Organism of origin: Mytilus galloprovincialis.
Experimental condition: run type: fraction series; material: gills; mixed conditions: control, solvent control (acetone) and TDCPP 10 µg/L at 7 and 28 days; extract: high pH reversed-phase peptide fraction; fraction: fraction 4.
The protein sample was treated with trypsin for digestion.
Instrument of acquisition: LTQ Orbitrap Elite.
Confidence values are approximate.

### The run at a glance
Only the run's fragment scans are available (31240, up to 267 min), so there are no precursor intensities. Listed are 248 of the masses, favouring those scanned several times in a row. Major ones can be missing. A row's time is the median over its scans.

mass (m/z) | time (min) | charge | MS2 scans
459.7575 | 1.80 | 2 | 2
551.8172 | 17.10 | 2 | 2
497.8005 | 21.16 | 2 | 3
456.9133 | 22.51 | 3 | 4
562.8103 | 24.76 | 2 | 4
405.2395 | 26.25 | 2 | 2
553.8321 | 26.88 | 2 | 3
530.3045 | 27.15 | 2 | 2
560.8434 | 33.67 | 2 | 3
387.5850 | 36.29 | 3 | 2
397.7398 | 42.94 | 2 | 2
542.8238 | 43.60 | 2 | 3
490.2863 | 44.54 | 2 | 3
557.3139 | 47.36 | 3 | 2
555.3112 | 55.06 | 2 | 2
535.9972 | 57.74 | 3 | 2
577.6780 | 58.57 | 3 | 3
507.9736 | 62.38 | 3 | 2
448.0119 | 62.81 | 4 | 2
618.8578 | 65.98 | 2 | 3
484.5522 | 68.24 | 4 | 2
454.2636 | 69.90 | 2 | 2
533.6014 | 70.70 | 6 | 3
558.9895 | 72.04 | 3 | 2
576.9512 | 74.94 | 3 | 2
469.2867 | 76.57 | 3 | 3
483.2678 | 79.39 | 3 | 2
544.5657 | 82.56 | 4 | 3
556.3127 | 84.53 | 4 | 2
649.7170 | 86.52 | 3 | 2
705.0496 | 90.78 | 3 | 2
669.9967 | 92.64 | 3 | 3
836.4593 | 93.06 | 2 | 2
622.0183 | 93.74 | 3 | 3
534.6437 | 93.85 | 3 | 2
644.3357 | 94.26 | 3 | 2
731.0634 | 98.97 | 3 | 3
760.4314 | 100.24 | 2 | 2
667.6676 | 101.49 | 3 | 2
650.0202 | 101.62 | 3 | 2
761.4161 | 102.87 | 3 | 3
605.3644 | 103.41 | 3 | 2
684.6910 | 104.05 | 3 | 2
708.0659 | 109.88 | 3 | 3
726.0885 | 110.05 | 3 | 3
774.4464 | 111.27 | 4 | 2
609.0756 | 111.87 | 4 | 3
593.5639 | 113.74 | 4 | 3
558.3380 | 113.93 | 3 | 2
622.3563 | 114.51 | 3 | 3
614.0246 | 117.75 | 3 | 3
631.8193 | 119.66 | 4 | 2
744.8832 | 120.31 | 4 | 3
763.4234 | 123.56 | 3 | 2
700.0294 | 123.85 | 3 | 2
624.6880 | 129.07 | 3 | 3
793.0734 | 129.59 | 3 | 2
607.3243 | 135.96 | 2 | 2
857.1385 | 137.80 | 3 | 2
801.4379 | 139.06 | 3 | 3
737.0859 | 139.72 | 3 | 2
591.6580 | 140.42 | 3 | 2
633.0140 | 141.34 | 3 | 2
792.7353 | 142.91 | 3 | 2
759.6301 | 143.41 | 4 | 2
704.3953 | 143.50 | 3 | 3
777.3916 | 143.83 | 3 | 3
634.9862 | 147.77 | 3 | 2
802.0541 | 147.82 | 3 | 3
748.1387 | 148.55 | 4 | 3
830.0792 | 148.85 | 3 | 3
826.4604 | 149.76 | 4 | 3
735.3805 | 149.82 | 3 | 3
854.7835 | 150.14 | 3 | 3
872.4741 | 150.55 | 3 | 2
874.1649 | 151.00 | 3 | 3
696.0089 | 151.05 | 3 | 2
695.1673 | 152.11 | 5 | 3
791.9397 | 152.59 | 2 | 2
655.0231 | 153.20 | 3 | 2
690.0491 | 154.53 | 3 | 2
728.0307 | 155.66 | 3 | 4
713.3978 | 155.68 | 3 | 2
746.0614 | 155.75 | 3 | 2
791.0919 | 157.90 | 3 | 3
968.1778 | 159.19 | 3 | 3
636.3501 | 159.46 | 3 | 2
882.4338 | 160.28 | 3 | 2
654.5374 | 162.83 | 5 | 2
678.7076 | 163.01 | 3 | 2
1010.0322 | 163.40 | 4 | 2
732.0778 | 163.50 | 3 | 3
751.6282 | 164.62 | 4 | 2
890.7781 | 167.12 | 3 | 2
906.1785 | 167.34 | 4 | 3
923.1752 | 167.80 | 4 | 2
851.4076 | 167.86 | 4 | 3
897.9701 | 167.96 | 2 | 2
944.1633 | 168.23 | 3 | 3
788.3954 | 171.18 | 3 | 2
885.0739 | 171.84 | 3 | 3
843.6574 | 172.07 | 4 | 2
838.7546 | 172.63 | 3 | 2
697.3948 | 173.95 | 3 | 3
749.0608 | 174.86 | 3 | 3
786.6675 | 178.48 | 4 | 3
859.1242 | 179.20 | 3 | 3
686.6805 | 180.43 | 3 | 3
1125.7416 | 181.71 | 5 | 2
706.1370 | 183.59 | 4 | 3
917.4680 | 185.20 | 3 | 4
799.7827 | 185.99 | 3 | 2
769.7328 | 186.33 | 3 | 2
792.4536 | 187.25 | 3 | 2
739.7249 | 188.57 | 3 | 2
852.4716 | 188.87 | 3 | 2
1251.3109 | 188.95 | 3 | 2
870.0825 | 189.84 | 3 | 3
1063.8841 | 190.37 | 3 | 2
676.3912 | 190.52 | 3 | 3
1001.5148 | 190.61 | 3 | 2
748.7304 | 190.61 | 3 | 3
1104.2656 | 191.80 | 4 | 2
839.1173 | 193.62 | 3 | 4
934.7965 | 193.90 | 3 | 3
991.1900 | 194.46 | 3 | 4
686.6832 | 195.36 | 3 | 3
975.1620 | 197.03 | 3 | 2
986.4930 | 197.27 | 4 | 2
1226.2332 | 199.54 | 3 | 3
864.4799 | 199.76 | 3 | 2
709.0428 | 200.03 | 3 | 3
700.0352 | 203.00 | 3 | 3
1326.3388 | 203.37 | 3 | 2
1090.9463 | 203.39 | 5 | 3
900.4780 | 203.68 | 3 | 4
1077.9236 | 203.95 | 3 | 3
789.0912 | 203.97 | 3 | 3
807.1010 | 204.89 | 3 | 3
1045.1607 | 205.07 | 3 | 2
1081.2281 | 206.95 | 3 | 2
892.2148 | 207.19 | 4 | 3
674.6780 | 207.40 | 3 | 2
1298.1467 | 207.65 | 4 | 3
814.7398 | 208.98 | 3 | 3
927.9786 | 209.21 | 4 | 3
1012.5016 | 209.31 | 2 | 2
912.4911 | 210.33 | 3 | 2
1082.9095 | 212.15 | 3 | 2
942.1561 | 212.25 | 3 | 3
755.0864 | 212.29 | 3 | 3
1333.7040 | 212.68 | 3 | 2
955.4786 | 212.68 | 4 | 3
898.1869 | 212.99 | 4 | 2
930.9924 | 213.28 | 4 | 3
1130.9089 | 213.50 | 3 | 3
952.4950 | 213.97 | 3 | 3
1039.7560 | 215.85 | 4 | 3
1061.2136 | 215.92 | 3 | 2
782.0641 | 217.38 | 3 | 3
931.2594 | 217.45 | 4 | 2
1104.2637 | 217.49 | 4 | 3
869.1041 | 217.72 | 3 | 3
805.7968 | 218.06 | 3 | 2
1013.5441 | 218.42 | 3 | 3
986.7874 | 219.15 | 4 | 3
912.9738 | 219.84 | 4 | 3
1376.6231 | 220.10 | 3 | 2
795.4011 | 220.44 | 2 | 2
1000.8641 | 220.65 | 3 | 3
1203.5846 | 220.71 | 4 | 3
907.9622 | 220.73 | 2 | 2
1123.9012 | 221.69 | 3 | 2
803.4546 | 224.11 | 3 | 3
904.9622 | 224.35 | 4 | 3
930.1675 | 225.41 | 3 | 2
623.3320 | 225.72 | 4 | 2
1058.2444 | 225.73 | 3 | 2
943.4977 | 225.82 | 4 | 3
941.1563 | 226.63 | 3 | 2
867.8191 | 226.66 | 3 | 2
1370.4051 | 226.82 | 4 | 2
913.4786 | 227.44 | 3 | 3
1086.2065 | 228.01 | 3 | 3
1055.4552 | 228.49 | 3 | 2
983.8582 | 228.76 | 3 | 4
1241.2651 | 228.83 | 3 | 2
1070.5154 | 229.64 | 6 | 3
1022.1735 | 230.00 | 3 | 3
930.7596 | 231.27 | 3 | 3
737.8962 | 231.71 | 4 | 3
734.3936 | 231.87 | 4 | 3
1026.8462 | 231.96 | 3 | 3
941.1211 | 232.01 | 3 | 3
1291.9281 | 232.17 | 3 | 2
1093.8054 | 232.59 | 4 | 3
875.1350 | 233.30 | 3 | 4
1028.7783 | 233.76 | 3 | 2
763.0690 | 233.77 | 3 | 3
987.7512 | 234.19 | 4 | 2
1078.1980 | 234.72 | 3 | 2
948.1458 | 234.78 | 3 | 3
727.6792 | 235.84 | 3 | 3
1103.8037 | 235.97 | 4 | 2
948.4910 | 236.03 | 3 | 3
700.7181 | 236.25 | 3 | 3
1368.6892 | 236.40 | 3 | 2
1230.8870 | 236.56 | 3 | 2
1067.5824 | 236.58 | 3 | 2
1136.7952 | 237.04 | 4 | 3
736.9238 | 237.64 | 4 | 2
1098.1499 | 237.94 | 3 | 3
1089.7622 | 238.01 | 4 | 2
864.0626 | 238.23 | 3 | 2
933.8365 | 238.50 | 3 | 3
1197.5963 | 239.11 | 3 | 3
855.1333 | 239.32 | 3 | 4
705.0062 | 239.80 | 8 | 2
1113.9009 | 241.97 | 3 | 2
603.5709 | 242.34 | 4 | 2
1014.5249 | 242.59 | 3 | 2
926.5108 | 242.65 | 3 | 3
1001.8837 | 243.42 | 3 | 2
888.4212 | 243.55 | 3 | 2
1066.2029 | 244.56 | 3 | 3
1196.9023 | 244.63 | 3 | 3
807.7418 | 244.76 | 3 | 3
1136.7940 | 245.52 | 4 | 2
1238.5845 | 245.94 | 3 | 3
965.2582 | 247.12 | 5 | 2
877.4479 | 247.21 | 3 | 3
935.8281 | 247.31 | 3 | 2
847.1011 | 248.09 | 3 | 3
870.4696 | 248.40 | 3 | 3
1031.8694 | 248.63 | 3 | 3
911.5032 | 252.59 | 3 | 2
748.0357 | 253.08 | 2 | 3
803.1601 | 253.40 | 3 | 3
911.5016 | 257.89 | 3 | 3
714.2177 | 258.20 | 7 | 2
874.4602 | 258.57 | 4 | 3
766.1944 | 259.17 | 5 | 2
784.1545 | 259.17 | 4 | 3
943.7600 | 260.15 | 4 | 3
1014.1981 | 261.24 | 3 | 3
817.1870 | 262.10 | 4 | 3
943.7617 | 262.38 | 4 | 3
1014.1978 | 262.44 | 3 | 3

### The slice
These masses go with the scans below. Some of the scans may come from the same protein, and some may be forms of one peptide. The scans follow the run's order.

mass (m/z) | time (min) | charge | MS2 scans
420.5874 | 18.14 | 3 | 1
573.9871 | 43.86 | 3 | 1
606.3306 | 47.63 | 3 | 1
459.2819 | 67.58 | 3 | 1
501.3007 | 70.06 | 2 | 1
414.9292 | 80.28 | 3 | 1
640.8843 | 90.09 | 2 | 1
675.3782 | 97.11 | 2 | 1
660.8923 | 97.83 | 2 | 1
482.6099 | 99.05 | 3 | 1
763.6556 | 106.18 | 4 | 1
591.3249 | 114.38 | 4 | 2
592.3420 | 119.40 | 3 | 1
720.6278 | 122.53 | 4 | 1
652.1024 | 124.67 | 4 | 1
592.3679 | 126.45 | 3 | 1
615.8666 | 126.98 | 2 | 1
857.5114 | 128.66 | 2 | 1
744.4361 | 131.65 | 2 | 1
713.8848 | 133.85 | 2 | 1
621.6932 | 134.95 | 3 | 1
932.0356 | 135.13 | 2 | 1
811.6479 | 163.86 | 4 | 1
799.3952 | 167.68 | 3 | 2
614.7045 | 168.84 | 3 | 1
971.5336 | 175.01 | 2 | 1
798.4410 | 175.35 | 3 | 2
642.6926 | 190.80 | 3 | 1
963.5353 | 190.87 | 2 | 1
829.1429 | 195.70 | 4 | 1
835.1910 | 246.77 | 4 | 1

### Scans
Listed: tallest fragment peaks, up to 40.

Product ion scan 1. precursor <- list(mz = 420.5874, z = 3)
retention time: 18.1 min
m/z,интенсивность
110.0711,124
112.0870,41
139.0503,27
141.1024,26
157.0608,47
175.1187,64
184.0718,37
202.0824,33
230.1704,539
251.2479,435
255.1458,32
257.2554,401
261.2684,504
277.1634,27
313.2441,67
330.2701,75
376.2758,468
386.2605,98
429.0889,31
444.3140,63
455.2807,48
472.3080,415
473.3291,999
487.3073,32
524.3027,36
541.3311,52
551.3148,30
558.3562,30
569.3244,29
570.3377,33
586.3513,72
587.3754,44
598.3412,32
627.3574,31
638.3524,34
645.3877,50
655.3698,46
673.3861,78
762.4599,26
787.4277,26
Assigned peaks:
y1	376.2758
y2	473.3291
y3	587.3754
b2	472.3080
b3	586.3513
b4	673.3861
b5	787.4277
b2-NH3	455.2807
b3-NH3	569.3244
b4-H2O	655.3698
a2	444.3140
a3	558.3562
a4	645.3877
NS-H2O internal	184.0718
NS internal	202.0824
tag ion	230.1704
Rank 1: NK[TMT6plex]NSNPK[TMT6plex]
Certainty: firm
Competing matches: none found

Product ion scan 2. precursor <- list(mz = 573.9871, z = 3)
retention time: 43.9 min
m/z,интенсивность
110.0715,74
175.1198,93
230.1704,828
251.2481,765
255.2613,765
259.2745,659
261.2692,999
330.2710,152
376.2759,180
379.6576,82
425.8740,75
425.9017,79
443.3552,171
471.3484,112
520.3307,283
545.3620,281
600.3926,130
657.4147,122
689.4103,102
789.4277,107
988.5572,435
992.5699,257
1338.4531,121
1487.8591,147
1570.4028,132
Assigned peaks:
y1	376.2759
y3	520.3307
b2	471.3484
b3	600.3926
b4	657.4147
y6-NH3	789.4277
a1	330.2710
a2	443.3552
tag ion	230.1704
Rank 1: [TMT6plex]-KIEGPC[Carbamidomethyl]NTAGSK[TMT6plex]
Certainty: tentative
Competing matches: K[TMT6plex]IEGPC[Carbamidomethyl]NTAGSK[TMT6plex] [speculative]
The doubt is over which residue is modified.

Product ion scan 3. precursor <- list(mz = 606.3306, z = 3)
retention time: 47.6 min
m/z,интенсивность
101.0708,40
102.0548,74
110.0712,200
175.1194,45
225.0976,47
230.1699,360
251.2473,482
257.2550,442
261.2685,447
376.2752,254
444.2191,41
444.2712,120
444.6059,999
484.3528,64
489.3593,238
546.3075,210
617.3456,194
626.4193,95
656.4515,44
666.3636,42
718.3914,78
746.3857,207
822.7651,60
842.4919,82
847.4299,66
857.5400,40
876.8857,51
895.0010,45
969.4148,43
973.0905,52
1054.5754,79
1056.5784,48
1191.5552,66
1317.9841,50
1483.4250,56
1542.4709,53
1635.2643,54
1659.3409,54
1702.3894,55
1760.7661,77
Assigned peaks:
y1	376.2752
y2	489.3593
y3	626.4193
y5	842.4919
b3	546.3075
b4	617.3456
b5	746.3857
b6	847.4299
b9	1191.5552
y7-NH3	1054.5754
a5	718.3914
immonium Q	101.0708
immonium E	102.0548
immonium H	110.0712
tag ion	230.1699
Rank 1: [TMT6plex]-STQAETQSEHIK[TMT6plex]
Certainty: firm
Competing matches: none found

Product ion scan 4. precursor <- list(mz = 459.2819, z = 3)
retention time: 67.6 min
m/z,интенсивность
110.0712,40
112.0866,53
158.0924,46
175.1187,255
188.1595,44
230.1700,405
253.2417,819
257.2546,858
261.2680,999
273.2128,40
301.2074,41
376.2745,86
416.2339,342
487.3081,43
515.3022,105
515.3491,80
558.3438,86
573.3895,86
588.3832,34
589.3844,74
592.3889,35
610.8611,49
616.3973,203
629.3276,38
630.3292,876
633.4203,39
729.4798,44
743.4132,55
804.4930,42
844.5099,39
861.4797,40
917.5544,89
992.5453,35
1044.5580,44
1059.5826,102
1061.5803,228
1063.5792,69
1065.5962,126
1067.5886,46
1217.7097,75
Assigned peaks:
y1	175.1187
y3	633.4203
b1	301.2074
b2	416.2339
b3	515.3022
b4	630.3292
b5	743.4132
y1-NH3	158.0924
y2-NH3	515.3491
y3-NH3	616.3973
y4-NH3	729.4798
y5-NH3	844.5099
a1	273.2128
a3	487.3081
immonium R-NH3	112.0866
tag ion	230.1700
Rank 1: [TMT6plex]-ADVDITK[TMT6plex]R
Certainty: firm
Competing matches: none found

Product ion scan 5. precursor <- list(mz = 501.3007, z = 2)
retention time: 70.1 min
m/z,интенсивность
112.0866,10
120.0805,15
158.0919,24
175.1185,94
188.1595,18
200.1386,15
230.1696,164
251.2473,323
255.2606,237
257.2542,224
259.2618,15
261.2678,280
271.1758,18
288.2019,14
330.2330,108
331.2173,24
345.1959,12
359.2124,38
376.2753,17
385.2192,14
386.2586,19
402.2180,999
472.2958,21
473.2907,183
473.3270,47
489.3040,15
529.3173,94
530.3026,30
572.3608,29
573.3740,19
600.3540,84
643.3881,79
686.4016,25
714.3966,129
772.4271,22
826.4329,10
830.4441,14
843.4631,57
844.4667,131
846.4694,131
Assigned peaks:
y1	175.1185
y2	288.2019
y5	530.3026
y6	643.3881
b1	359.2124
b2	472.2958
b3	529.3173
b4	600.3540
b5	714.3966
y1-NH3	158.0919
y2-NH3	271.1758
y3-NH3	385.2192
a1	331.2173
a4	572.3608
a5	686.4016
immonium R-NH3	112.0866
tag ion	230.1696
Rank 1: [TMT6plex]-ELGANLR
Certainty: good
Competing matches: none found

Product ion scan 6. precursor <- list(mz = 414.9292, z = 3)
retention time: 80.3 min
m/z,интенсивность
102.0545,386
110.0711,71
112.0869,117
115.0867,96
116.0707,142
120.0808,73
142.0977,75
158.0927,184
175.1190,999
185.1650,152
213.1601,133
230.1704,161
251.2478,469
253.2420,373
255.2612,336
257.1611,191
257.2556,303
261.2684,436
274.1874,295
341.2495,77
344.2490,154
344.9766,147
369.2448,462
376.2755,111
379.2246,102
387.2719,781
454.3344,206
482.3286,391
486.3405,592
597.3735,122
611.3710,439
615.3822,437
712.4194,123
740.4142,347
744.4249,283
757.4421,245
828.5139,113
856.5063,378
Assigned peaks:
y1	175.1190
y2	274.1874
y3	387.2719
y4	486.3405
y5	615.3822
y6	744.4249
b4	757.4421
b4(2+)	379.2246
b5	856.5063
y1-NH3	158.0927
y2-NH3	257.1611
y5-H2O	597.3735
b2-NH3	482.3286
b3-NH3	611.3710
b4-NH3	740.4142
a5	828.5139
VL-CO internal	185.1650
VL internal	213.1601
immonium E	102.0545
immonium R-NH3	112.0869
tag ion	230.1704
Rank 1: [TMT6plex]-RIEEVLVR
Certainty: firm
Competing matches: none found

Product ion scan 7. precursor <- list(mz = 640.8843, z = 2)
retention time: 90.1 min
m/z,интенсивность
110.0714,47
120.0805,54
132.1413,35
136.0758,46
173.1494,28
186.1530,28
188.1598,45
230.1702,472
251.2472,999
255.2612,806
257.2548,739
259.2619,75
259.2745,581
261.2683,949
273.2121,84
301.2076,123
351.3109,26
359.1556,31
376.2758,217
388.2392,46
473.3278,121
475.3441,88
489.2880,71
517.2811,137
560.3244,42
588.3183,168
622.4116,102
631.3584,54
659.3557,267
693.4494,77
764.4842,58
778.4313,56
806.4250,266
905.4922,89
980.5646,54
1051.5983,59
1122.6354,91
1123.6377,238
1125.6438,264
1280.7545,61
Assigned peaks:
y1	376.2758
y2	475.3441
y3	622.4116
y4	693.4494
y5	764.4842
y7	980.5646
b1	301.2076
b2	388.2392
b3	517.2811
b4	588.3183
b5	659.3557
b6	806.4250
b7	905.4922
a1	273.2121
a3	489.2880
a4	560.3244
a5	631.3584
a6	778.4313
p	1280.7545
SEAA internal	359.1556
immonium F	120.0805
tag ion	230.1702
Rank 1: [TMT6plex]-ASEAAFVK[TMT6plex]
Certainty: firm
Competing matches: none found

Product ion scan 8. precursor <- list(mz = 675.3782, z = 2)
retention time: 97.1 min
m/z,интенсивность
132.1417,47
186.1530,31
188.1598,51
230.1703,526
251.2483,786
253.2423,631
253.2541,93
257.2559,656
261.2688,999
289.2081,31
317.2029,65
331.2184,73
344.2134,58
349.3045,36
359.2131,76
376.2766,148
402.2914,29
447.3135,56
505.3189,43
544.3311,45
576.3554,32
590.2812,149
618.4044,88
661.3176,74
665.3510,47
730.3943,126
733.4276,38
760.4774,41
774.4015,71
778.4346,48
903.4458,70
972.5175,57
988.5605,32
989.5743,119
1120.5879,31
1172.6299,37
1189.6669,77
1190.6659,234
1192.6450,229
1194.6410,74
Assigned peaks:
y1	376.2766
y2	447.3135
y3	576.3554
y5	760.4774
b1	344.2134
b3	590.2812
b4	661.3176
b5	774.4015
b6	903.4458
tag ion	230.1703
Rank 1: [TMT6plex]-NMDALEAK[TMT6plex]
Certainty: good
Competing matches: none found

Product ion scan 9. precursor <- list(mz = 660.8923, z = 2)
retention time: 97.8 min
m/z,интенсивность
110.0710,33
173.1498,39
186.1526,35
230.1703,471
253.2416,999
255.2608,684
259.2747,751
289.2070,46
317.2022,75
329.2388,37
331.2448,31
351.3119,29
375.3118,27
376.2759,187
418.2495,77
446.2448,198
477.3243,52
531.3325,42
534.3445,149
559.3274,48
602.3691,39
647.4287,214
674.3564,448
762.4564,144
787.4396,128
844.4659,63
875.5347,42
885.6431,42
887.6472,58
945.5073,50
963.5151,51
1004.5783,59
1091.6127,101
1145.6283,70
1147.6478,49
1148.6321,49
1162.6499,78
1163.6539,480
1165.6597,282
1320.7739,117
Assigned peaks:
y1	376.2759
y2	477.3243
y3	534.3445
y4	647.4287
y5	762.4564
y6	875.5347
y7	1004.5783
b1	317.2022
b2	446.2448
b3	559.3274
b4	674.3564
b5	787.4396
b6	844.4659
b7	945.5073
a1	289.2070
a2	418.2495
a3	531.3325
p	1320.7739
tag ion	230.1703
Rank 1: [TMT6plex]-SEIDLGTK[TMT6plex]
Certainty: firm
Competing matches: none found

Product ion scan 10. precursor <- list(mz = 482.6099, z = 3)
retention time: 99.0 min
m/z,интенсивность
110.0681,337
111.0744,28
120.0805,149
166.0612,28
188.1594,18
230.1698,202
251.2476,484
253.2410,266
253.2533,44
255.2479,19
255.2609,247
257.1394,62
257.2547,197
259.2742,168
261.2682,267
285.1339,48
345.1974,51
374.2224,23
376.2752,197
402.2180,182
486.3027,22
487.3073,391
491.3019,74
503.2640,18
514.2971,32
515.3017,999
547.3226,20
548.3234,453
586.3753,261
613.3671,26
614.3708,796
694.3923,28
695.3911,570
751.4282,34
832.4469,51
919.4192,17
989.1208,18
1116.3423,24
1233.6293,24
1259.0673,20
Assigned peaks:
y1	376.2752
y2	491.3019
y3	548.3234
y4	695.3911
y5	832.4469
b1	345.1974
b2	402.2180
b3	515.3017
b4	614.3708
b5	751.4282
a2	374.2224
a3	487.3073
a4	586.3753
HF-CO internal	257.1394
HF internal	285.1339
immonium F	120.0805
tag ion	230.1698
Rank 1: [TMT6plex]-DGLVHFGDK[TMT6plex]
Certainty: firm
Competing matches: none found

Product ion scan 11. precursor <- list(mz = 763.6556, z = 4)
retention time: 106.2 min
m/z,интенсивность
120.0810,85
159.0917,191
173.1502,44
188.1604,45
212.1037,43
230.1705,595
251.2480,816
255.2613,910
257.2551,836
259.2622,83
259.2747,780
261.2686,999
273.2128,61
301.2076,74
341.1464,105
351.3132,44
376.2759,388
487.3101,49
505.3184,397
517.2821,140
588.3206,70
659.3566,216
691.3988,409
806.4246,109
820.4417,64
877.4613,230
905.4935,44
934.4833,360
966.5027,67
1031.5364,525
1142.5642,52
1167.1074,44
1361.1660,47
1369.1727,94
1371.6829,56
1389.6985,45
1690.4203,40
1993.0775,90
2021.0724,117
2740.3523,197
Compared with scan 7, this peptide measures about 1770.84 Da heavier. Shared peaks include scan 7's b1, b3, b4, b5, b6, b7 and y1.
Assigned peaks:
y1	376.2759
y2	505.3184
y3	691.3988
y4	820.4417
y5	877.4613
y6	934.4833
y7	1031.5364
b1	301.2076
b3	517.2821
b4	588.3206
b5	659.3566
b6	806.4246
b7	905.4935
b14	2021.0724
y2-H2O	487.3101
y8-NH3	1142.5642
y10-H2O	1371.6829
a1	273.2128
a14	1993.0775
PGG internal	212.1037
PGGE internal	341.1464
immonium F	120.0810
immonium W	159.0917
tag ion	230.1705
Rank 1: [TMT6plex]-ASEAAFVK[TMT6plex]ERDETQPGGEWEK[TMT6plex]
Certainty: firm
Competing matches: none found

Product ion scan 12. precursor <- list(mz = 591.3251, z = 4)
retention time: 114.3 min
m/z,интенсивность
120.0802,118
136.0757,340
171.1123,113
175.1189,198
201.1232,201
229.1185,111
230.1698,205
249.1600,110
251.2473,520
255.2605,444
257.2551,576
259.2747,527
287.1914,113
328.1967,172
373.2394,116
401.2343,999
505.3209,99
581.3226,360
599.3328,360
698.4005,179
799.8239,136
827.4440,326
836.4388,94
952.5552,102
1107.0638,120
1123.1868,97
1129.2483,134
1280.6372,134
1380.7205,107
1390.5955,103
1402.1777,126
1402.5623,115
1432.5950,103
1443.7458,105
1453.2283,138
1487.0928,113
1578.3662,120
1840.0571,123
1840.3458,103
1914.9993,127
Assigned peaks:
y1	175.1189
b1	287.1914
b2	401.2343
b4	599.3328
b5	698.4005
b6	827.4440
b4-H2O	581.3226
a2	373.2394
immonium F	120.0802
tag ion	230.1698
Rank 1: [TMT6plex]-GNPTVEVDLNTEK[TMT6plex]GQFR
Certainty: good
Competing matches: none found

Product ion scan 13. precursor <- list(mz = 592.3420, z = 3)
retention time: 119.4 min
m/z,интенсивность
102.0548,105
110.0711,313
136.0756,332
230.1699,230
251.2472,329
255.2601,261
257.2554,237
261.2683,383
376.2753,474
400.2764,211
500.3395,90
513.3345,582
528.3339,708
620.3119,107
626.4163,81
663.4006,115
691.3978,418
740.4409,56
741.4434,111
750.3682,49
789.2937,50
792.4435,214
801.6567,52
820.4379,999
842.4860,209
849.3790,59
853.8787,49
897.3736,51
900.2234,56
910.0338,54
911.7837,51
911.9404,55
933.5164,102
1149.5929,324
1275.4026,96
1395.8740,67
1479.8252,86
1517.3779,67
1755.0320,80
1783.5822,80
Assigned peaks:
y1	376.2753
y2	513.3345
y3	626.4163
y4	741.4434
y5	842.4860
b2	400.2764
b3	528.3339
b4	691.3978
b5	820.4379
b6	933.5164
b8	1149.5929
a3	500.3395
a4	663.4006
a5	792.4435
immonium E	102.0548
immonium H	110.0711
immonium Y	136.0756
tag ion	230.1699
Rank 1: [TMT6plex]-GLQYEITDLHK[TMT6plex]
Certainty: firm
Competing matches: none found

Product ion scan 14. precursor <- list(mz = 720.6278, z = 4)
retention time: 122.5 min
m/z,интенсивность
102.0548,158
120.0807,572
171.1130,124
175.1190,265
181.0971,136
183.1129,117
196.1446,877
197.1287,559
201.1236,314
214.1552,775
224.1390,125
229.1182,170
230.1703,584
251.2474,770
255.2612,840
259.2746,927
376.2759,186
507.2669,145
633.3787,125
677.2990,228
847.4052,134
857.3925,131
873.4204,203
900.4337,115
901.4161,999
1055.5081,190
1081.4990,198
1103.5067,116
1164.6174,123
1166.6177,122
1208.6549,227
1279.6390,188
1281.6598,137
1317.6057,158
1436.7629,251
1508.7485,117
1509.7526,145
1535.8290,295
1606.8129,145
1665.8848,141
Assigned peaks:
y1	175.1190
y4	507.2669
y8	1208.6549
y10	1436.7629
y11	1535.8290
b21(2+)	1279.6390
b2-H2O	224.1390
b8-H2O	900.4337
b8-NH3	901.4161
a2	214.1552
immonium E	102.0548
immonium F	120.0807
tag ion	230.1703
Rank 1: QIFDSRGNPTVEVDLNTEK[TMT6plex]GQFR
Certainty: good
Competing matches: none found

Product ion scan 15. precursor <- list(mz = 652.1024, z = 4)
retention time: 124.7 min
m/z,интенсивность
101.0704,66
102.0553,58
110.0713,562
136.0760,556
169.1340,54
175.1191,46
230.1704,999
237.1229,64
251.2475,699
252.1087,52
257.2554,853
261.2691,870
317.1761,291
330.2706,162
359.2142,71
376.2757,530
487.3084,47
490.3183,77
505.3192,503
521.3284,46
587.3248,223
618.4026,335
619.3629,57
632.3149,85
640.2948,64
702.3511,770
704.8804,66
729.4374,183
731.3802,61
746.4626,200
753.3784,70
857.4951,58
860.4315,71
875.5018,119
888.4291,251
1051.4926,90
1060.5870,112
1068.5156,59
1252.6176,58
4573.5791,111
Assigned peaks:
y1	376.2757
y2	505.3192
y3	618.4026
y4	746.4626
y5	875.5018
y7	1060.5870
b1	359.2142
b3	587.3248
b4	702.3511
b5	888.4291
b6	1051.4926
b7(2+)	704.8804
y2-H2O	487.3084
y4-NH3	729.4374
y5-H2O	857.4951
a5	860.4315
HN internal	252.1087
YK[TMT6plex] internal	521.3284
immonium Q	101.0704
immonium E	102.0553
immonium H	110.0713
immonium Y	136.0760
tag ion	230.1704
Rank 1: [TMT6plex]-ELDDWYK[TMT6plex]HNAEQLEK[TMT6plex]
Certainty: firm
Competing matches: none found

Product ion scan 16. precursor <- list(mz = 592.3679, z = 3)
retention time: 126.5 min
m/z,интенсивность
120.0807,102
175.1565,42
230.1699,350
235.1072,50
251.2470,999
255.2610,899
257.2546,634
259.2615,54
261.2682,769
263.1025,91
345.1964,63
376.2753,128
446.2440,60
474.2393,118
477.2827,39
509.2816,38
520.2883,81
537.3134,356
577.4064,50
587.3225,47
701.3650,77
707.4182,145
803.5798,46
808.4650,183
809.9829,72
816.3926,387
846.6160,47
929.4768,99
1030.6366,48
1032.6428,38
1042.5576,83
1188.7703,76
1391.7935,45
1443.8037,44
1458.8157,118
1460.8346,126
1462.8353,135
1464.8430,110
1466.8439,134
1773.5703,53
Assigned peaks:
y1	376.2753
y3	846.6160
y6	1188.7703
b1	345.1964
b2	474.2393
b3	587.3225
b4	701.3650
b5	816.3926
b6	929.4768
b7	1042.5576
a2	446.2440
tag ion	230.1699
Rank 1: [TMT6plex]-DEINDLLK[TMT6plex]K[TMT6plex]
Certainty: firm
Competing matches: none found

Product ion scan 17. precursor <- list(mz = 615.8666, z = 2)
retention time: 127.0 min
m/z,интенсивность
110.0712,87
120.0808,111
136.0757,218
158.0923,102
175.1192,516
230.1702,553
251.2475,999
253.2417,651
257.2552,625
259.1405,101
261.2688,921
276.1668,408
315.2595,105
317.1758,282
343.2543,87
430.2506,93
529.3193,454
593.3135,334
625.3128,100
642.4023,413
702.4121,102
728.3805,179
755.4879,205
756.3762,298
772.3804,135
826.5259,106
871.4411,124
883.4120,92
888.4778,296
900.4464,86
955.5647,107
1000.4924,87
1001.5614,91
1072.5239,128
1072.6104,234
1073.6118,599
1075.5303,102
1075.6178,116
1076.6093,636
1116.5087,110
Assigned peaks:
y1	175.1192
y2	276.1668
y6	702.4121
y8	888.4778
b1	343.2543
b3	529.3193
b4	642.4023
b5	755.4879
b6	826.5259
b7	955.5647
y1-NH3	158.0923
y2-NH3	259.1405
a1	315.2595
tag ion	230.1702
Rank 1: [TMT6plex]-LGEIIAETR
Certainty: firm
Competing matches: none found

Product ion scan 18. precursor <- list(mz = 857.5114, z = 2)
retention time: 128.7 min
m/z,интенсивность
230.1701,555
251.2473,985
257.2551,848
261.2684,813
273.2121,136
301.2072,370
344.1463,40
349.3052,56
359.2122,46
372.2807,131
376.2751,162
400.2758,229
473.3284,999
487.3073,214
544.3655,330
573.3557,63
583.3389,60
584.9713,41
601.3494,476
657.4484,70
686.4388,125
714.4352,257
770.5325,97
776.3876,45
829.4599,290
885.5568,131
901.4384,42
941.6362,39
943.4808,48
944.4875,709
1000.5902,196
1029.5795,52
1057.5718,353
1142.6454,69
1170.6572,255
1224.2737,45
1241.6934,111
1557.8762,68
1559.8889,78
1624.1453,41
Assigned peaks:
y1	376.2751
y2	473.3284
y3	544.3655
y4	657.4484
y5	770.5325
y6	885.5568
y7	1000.5902
b1	301.2072
b2	400.2758
b3	487.3073
b4	601.3494
b5	714.4352
b6	829.4599
b7	944.4875
b8	1057.5718
b9	1170.6572
b10	1241.6934
b4-H2O	583.3389
a1	273.2121
a2	372.2807
a4	573.3557
a5	686.4388
a8	1029.5795
IN[Deamidated]D internal	344.1463
tag ion	230.1701
Rank 1: [TMT6plex]-AVSNIN[Deamidated]DIIAPK[TMT6plex]
Certainty: firm
Competing matches: none found

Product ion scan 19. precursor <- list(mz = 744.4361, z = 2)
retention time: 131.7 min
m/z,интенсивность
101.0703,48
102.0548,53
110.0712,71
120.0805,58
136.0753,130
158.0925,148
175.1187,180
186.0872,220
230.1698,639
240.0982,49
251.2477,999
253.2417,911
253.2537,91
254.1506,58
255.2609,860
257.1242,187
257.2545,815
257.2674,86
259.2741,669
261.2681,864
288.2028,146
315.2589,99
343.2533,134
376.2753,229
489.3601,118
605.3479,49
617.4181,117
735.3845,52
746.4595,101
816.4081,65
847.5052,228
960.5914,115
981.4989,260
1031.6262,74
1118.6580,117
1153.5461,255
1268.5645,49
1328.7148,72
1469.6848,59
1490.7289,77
Assigned peaks:
y1	376.2753
y2	489.3601
y3	617.4181
y4	746.4595
y5	847.5052
y6	960.5914
y7	1031.6262
y8	1118.6580
b2	186.0872
b3	257.1242
b3-NH3	240.0982
b10-H2O	981.4989
a2	158.0925
immonium Q	101.0703
immonium E	102.0548
tag ion	230.1698
Rank 1: NAALSALTEQLK[TMT6plex]
Certainty: firm
Competing matches: none found

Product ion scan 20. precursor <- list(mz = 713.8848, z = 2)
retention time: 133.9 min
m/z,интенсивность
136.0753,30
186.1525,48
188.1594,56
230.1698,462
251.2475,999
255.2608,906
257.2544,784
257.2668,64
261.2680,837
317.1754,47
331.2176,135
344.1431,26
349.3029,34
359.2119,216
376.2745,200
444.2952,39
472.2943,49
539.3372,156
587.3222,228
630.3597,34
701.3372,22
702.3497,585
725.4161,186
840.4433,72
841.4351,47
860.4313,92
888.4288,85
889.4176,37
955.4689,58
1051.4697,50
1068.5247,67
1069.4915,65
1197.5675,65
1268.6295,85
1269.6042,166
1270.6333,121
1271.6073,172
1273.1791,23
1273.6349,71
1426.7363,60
Relative to scan 15, the neutral mass is about 1178.63 Da lighter. Recurring here: scan 15's b1, b3, b4, b5 and y1.
Assigned peaks:
y1	376.2745
y2	539.3372
y3	725.4161
y4	840.4433
y5	955.4689
b1	359.2119
b2	472.2943
b3	587.3222
b4	702.3497
b5	888.4288
a1	331.2176
a5	860.4313
LDD internal	344.1431
immonium Y	136.0753
tag ion	230.1698
Rank 1: [TMT6plex]-ELDDWYK[TMT6plex]
Certainty: firm
Competing matches: none found

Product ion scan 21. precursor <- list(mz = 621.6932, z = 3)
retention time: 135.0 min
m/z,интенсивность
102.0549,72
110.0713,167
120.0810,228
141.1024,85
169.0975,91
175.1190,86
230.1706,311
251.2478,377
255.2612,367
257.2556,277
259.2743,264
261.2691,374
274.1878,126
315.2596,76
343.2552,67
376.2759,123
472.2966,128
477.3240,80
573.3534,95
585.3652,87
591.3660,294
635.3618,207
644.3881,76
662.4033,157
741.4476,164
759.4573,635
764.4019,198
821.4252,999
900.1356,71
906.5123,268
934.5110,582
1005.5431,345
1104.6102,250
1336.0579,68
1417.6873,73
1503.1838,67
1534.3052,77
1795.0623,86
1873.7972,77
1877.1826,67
Assigned peaks:
y1	376.2759
y2	477.3240
y3	591.3660
y4	662.4033
y5	759.4573
b1	343.2552
b2	472.2966
b3	635.3618
b4	764.4019
b5	821.4252
b6	934.5110
b7	1005.5431
b8	1104.6102
y3-H2O	573.3534
y4-H2O	644.3881
y5-H2O	741.4476
a1	315.2596
a6	906.5123
PA-CO internal	141.1024
PA internal	169.0975
immonium E	102.0549
tag ion	230.1706
Rank 1: [TMT6plex]-LEYEGIAVPANTK[TMT6plex]
Certainty: firm
Competing matches: none found

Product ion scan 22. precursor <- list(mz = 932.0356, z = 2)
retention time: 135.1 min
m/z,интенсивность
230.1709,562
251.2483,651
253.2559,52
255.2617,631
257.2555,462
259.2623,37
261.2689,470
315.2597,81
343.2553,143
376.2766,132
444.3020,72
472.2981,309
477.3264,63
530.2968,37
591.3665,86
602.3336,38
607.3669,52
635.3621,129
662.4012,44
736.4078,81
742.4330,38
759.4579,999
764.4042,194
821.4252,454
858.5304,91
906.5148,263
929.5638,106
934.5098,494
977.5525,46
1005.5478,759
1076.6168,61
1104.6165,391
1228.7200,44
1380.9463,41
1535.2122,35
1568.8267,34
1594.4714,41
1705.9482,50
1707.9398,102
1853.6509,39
The same neutral mass as scan 21, in a different charge state and at about the same time. The peaks in common include scan 21's b6, b7, b8, y1, y2, y3, y4 and y5.
Assigned peaks:
y1	376.2766
y2	477.3264
y3	591.3665
y4	662.4012
y5	759.4579
y6	858.5304
y7	929.5638
y10	1228.7200
b1	343.2553
b2	472.2981
b3	635.3621
b4	764.4042
b5	821.4252
b6	934.5098
b7	1005.5478
b8	1104.6165
y5-NH3	742.4330
a1	315.2597
a2	444.3020
a3	607.3669
a4	736.4078
a6	906.5148
a7	977.5525
a8	1076.6168
tag ion	230.1709
Rank 1: [TMT6plex]-LEYEGIAVPANTK[TMT6plex]
Certainty: firm
Competing matches: none found

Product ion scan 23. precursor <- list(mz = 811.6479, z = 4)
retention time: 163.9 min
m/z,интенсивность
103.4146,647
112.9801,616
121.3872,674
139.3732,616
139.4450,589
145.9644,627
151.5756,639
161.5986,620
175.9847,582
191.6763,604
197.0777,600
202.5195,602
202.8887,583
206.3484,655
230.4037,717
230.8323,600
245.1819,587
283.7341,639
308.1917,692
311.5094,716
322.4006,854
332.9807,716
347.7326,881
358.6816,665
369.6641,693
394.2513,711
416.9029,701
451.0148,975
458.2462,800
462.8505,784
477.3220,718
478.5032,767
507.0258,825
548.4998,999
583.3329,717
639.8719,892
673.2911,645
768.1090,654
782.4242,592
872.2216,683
Assigned peaks: none
Rank 1: no reliable match

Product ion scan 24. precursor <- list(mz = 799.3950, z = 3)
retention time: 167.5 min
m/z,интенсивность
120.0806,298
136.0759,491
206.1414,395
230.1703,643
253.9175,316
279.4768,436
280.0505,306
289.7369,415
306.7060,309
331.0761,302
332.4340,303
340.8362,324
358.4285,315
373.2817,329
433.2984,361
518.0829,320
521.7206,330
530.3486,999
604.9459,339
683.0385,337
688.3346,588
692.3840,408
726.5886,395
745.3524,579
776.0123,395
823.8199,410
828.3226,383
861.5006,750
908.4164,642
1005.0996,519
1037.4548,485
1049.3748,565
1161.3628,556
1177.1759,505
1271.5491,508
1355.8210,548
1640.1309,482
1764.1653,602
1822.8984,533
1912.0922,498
Assigned peaks:
y2	433.2984
y3	530.3486
y6	861.5006
b4	688.3346
b5	745.3524
b6	908.4164
b7	1037.4548
b9	1271.5491
immonium F	120.0806
immonium Y	136.0759
tag ion	230.1703
Rank 1: [TMT6plex]-EVDDGYEFSYTPFSPGK[TMT6plex]
Certainty: firm
Competing matches: none found

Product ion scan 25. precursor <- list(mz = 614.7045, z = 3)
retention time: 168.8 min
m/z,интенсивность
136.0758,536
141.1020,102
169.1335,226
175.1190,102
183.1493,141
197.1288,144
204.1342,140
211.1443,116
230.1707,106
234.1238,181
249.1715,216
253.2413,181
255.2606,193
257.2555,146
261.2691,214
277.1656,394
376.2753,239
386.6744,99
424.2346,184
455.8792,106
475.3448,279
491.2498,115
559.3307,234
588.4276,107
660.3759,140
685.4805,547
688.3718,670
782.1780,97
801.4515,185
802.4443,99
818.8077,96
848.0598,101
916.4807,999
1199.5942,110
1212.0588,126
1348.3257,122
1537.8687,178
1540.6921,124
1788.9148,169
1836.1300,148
Assigned peaks:
y1	376.2753
y2	475.3448
y3	588.4276
y4	685.4805
b3	559.3307
b4	688.3718
b5	801.4515
b6	916.4807
a4	660.3759
tag ion	230.1707
Rank 1: [TMT6plex]-TIDEIDLQPLVK[TMT6plex]
Certainty: firm
Competing matches: none found

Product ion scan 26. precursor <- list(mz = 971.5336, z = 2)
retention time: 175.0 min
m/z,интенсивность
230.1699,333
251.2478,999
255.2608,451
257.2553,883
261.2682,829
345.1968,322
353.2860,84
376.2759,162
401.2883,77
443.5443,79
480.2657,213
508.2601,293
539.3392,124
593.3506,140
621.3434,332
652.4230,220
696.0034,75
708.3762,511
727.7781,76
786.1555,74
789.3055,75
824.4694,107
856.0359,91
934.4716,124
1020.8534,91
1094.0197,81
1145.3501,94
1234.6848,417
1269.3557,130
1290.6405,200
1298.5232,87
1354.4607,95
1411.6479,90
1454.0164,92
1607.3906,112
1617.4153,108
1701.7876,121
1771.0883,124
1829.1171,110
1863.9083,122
Assigned peaks:
y1	376.2759
y2	539.3392
y3	652.4230
y5	824.4694
y9	1234.6848
b1	345.1968
b2	508.2601
b3	621.3434
b4	708.3762
b6	934.4716
b10	1290.6405
a2	480.2657
a3	593.3506
tag ion	230.1699
Rank 1: [TMT6plex]-DYLSPEALGDLYK[TMT6plex]
Certainty: firm
Competing matches: none found

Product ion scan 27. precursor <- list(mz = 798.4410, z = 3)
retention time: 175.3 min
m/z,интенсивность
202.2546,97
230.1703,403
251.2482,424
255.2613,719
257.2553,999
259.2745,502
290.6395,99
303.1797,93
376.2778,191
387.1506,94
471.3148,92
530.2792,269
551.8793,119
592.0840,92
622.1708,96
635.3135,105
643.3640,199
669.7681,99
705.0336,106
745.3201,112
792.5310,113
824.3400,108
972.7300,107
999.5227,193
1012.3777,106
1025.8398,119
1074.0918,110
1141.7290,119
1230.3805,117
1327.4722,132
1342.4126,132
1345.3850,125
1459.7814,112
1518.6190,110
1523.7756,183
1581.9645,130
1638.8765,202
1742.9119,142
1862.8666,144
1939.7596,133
Assigned peaks:
y1	376.2778
y4	792.5310
b3	530.2792
b4	643.3640
tag ion	230.1703
Rank 1: [TMT6plex]-ADNIINEIASTDDRFIK[TMT6plex]
Certainty: good
Competing matches: none found

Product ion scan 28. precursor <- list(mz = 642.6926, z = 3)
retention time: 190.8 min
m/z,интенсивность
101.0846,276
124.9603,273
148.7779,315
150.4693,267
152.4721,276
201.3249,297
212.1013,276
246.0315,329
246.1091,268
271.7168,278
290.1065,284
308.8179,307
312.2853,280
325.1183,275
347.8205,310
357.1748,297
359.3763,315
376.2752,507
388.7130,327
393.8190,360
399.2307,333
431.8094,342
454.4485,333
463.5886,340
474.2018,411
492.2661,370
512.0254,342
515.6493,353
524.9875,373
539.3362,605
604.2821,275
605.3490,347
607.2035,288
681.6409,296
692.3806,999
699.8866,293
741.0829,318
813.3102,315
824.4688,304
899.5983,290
Assigned peaks:
y1	376.2752
y2	539.3362
y5	824.4688
b2	492.2661
b3	605.3490
b4	692.3806
ALGD internal	357.1748
Rank 1: [TMT6plex]-DFLSPEALGDLYK[TMT6plex]
Certainty: firm
Competing matches: none found

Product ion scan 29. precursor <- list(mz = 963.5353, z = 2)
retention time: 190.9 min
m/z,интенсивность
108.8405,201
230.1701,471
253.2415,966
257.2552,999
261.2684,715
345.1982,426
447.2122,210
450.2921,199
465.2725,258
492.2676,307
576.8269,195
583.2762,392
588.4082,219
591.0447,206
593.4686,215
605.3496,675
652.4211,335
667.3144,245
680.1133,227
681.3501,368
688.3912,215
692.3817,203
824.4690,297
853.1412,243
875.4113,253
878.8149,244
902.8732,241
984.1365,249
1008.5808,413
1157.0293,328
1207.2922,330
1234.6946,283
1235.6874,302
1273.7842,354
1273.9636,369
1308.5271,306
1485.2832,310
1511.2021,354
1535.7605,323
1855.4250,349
Same neutral mass as scan 28, at another charge and at about the same time. The peaks in common include that scan's b2, b3, b4 and y5.
Assigned peaks:
y3	652.4211
y5	824.4690
y7	1008.5808
y9	1234.6946
b1	345.1982
b2	492.2676
b3	605.3496
b4	692.3817
PEALGD internal	583.2762
tag ion	230.1701
y9 M+1	1235.6874
Rank 1: [TMT6plex]-DFLSPEALGDLYK[TMT6plex]
Certainty: firm
Competing matches: none found

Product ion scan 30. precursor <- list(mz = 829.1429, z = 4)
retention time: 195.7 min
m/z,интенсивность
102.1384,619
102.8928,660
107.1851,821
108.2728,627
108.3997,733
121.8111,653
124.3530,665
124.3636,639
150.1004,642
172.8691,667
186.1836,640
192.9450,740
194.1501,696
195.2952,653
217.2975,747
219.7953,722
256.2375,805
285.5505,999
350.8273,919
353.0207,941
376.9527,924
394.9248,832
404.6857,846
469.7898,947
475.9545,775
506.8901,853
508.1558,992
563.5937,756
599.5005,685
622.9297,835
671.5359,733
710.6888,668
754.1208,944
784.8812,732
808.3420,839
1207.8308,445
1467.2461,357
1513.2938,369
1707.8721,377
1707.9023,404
Assigned peaks: none
Rank 1: unknown

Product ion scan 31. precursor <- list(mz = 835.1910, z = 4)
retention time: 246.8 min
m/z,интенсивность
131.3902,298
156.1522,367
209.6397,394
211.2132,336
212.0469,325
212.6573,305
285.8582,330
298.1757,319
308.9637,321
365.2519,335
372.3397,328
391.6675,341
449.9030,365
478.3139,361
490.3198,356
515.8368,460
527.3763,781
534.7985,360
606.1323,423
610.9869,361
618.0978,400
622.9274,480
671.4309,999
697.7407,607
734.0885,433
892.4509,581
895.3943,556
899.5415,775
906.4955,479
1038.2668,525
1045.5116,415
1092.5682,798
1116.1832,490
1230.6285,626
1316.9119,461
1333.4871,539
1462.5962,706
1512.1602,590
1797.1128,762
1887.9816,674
Assigned peaks:
y2	490.3198
y6	892.4509
y8	1092.5682
b3	527.3763
b5	671.4309
b7	899.5415
Rank 1: [TMT6plex]-LLASGLDESDQTAVDQFLLSLDGTENK[TMT6plex]
Certainty: good
Competing matches: none found

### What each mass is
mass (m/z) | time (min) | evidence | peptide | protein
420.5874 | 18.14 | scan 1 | NK[TMT6plex]NSNPK[TMT6plex] | Enolase (A0A8B6C2P9)
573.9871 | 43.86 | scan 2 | [TMT6plex]-KIEGPC[Carbamidomethyl]NTAGSK[TMT6plex] (site uncertain) | Cilia- and flagella-associated protein 161 (A0A8B6F3H7)
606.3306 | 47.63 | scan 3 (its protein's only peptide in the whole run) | [TMT6plex]-STQAETQSEHIK[TMT6plex] | Uncharacterized protein (A0A8B6DW08) (rests on one peptide)
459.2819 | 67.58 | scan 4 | [TMT6plex]-ADVDITK[TMT6plex]R | Small ribosomal subunit protein uS13 (A0A8B6G0N3)
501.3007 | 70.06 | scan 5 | [TMT6plex]-ELGANLR | Cilia- and flagella-associated protein 161 (A0A8B6F3H7)
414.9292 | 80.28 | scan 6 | [TMT6plex]-RIEEVLVR | Dynein heavy chain, axonemal (A0A8B6GIW3)
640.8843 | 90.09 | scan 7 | [TMT6plex]-ASEAAFVK[TMT6plex] | Clathrin light chain (A0A8B6DB95)
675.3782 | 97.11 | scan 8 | [TMT6plex]-NMDALEAK[TMT6plex] | Receptor-interacting serine/threonine-protein kinase 5 (A0A8B6D3Z5)
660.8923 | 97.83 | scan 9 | [TMT6plex]-SEIDLGTK[TMT6plex] | Receptor-interacting serine/threonine-protein kinase 5 (A0A8B6D3Z5)
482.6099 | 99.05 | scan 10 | [TMT6plex]-DGLVHFGDK[TMT6plex] | Cilia- and flagella-associated protein 161 (A0A8B6F3H7)
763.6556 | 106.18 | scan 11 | [TMT6plex]-ASEAAFVK[TMT6plex]ERDETQPGGEWEK[TMT6plex] | Clathrin light chain (A0A8B6DB95)
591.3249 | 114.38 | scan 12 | [TMT6plex]-GNPTVEVDLNTEK[TMT6plex]GQFR | Enolase (A0A8B6C2P9)
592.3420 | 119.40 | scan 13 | [TMT6plex]-GLQYEITDLHK[TMT6plex] | Receptor-interacting serine/threonine-protein kinase 5 (A0A8B6D3Z5)
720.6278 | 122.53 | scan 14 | QIFDSRGNPTVEVDLNTEK[TMT6plex]GQFR | Enolase (A0A8B6C2P9)
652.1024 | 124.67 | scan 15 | [TMT6plex]-ELDDWYK[TMT6plex]HNAEQLEK[TMT6plex] | Clathrin light chain (A0A8B6DB95)
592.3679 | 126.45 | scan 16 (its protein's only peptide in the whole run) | [TMT6plex]-DEINDLLK[TMT6plex]K[TMT6plex] | Selenoprotein F/M domain-containing protein (A0A8B6G4G0) (rests on one peptide)
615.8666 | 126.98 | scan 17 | [TMT6plex]-LGEIIAETR | Dynein heavy chain, axonemal (A0A8B6GIW3)
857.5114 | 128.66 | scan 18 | [TMT6plex]-AVSNIN[Deamidated]DIIAPK[TMT6plex] | Enolase (A0A8B6C2P9)
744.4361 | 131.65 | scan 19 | NAALSALTEQLK[TMT6plex] | Dynein heavy chain, axonemal (A0A8B6GIW3)
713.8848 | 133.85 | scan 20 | [TMT6plex]-ELDDWYK[TMT6plex] | Clathrin light chain (A0A8B6DB95)
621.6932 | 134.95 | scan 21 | [TMT6plex]-LEYEGIAVPANTK[TMT6plex] | Cilia- and flagella-associated protein 161 (A0A8B6F3H7)
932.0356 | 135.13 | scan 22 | [TMT6plex]-LEYEGIAVPANTK[TMT6plex] | Cilia- and flagella-associated protein 161 (A0A8B6F3H7)
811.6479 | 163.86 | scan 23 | unknown | -
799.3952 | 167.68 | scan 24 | [TMT6plex]-EVDDGYEFSYTPFSPGK[TMT6plex] | Filamin (A0A8B6H907)
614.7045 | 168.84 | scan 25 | [TMT6plex]-TIDEIDLQPLVK[TMT6plex] | Dynein heavy chain, axonemal (A0A8B6GIW3)
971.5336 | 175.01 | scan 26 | [TMT6plex]-DYLSPEALGDLYK[TMT6plex] | a variant or close relative of Enolase (A0A8B6C2P9)
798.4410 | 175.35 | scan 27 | [TMT6plex]-ADNIINEIASTDDRFIK[TMT6plex] | Uncharacterized protein (A0A8B6GZT6)
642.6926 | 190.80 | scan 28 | [TMT6plex]-DFLSPEALGDLYK[TMT6plex] | Enolase (A0A8B6C2P9)
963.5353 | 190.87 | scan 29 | [TMT6plex]-DFLSPEALGDLYK[TMT6plex] | Enolase (A0A8B6C2P9)
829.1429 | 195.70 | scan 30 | unknown | -
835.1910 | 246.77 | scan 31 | [TMT6plex]-LLASGLDESDQTAVDQFLLSLDGTENK[TMT6plex] | Enolase (A0A8B6C2P9)

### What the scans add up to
- Scans 1, 12, 14, 18, 26, 28, 29 and 31: 7 peptides of Enolase (MGAL_10B060766, A0A8B6C2P9) or of its close relatives.
- Scans 2, 5, 10, 21 and 22: 4 peptides of Cilia- and flagella-associated protein 161 (MGAL_10B009340, A0A8B6F3H7). These scans cover residues 61-69, 109-127 and 206-218 of its 293 residues.
- Scans 6, 17, 19 and 25: 4 peptides of Dynein heavy chain, axonemal (MGAL_10B085379, A0A8B6GIW3). These scans cover residues 212-223, 422-429, 648-656 and 999-1010 of its 1549 residues.
- Scans 7, 11, 15 and 20: 4 peptides of Clathrin light chain (MGAL_10B073122, A0A8B6DB95). These scans cover residues 136-150 and 161-181 of its 216 residues.
- Scans 8, 9 and 13: 3 peptides of Receptor-interacting serine/threonine-protein kinase 5 (MGAL_10B022199, A0A8B6D3Z5). These scans cover residues 186-193, 415-422 and 433-443 of its 965 residues.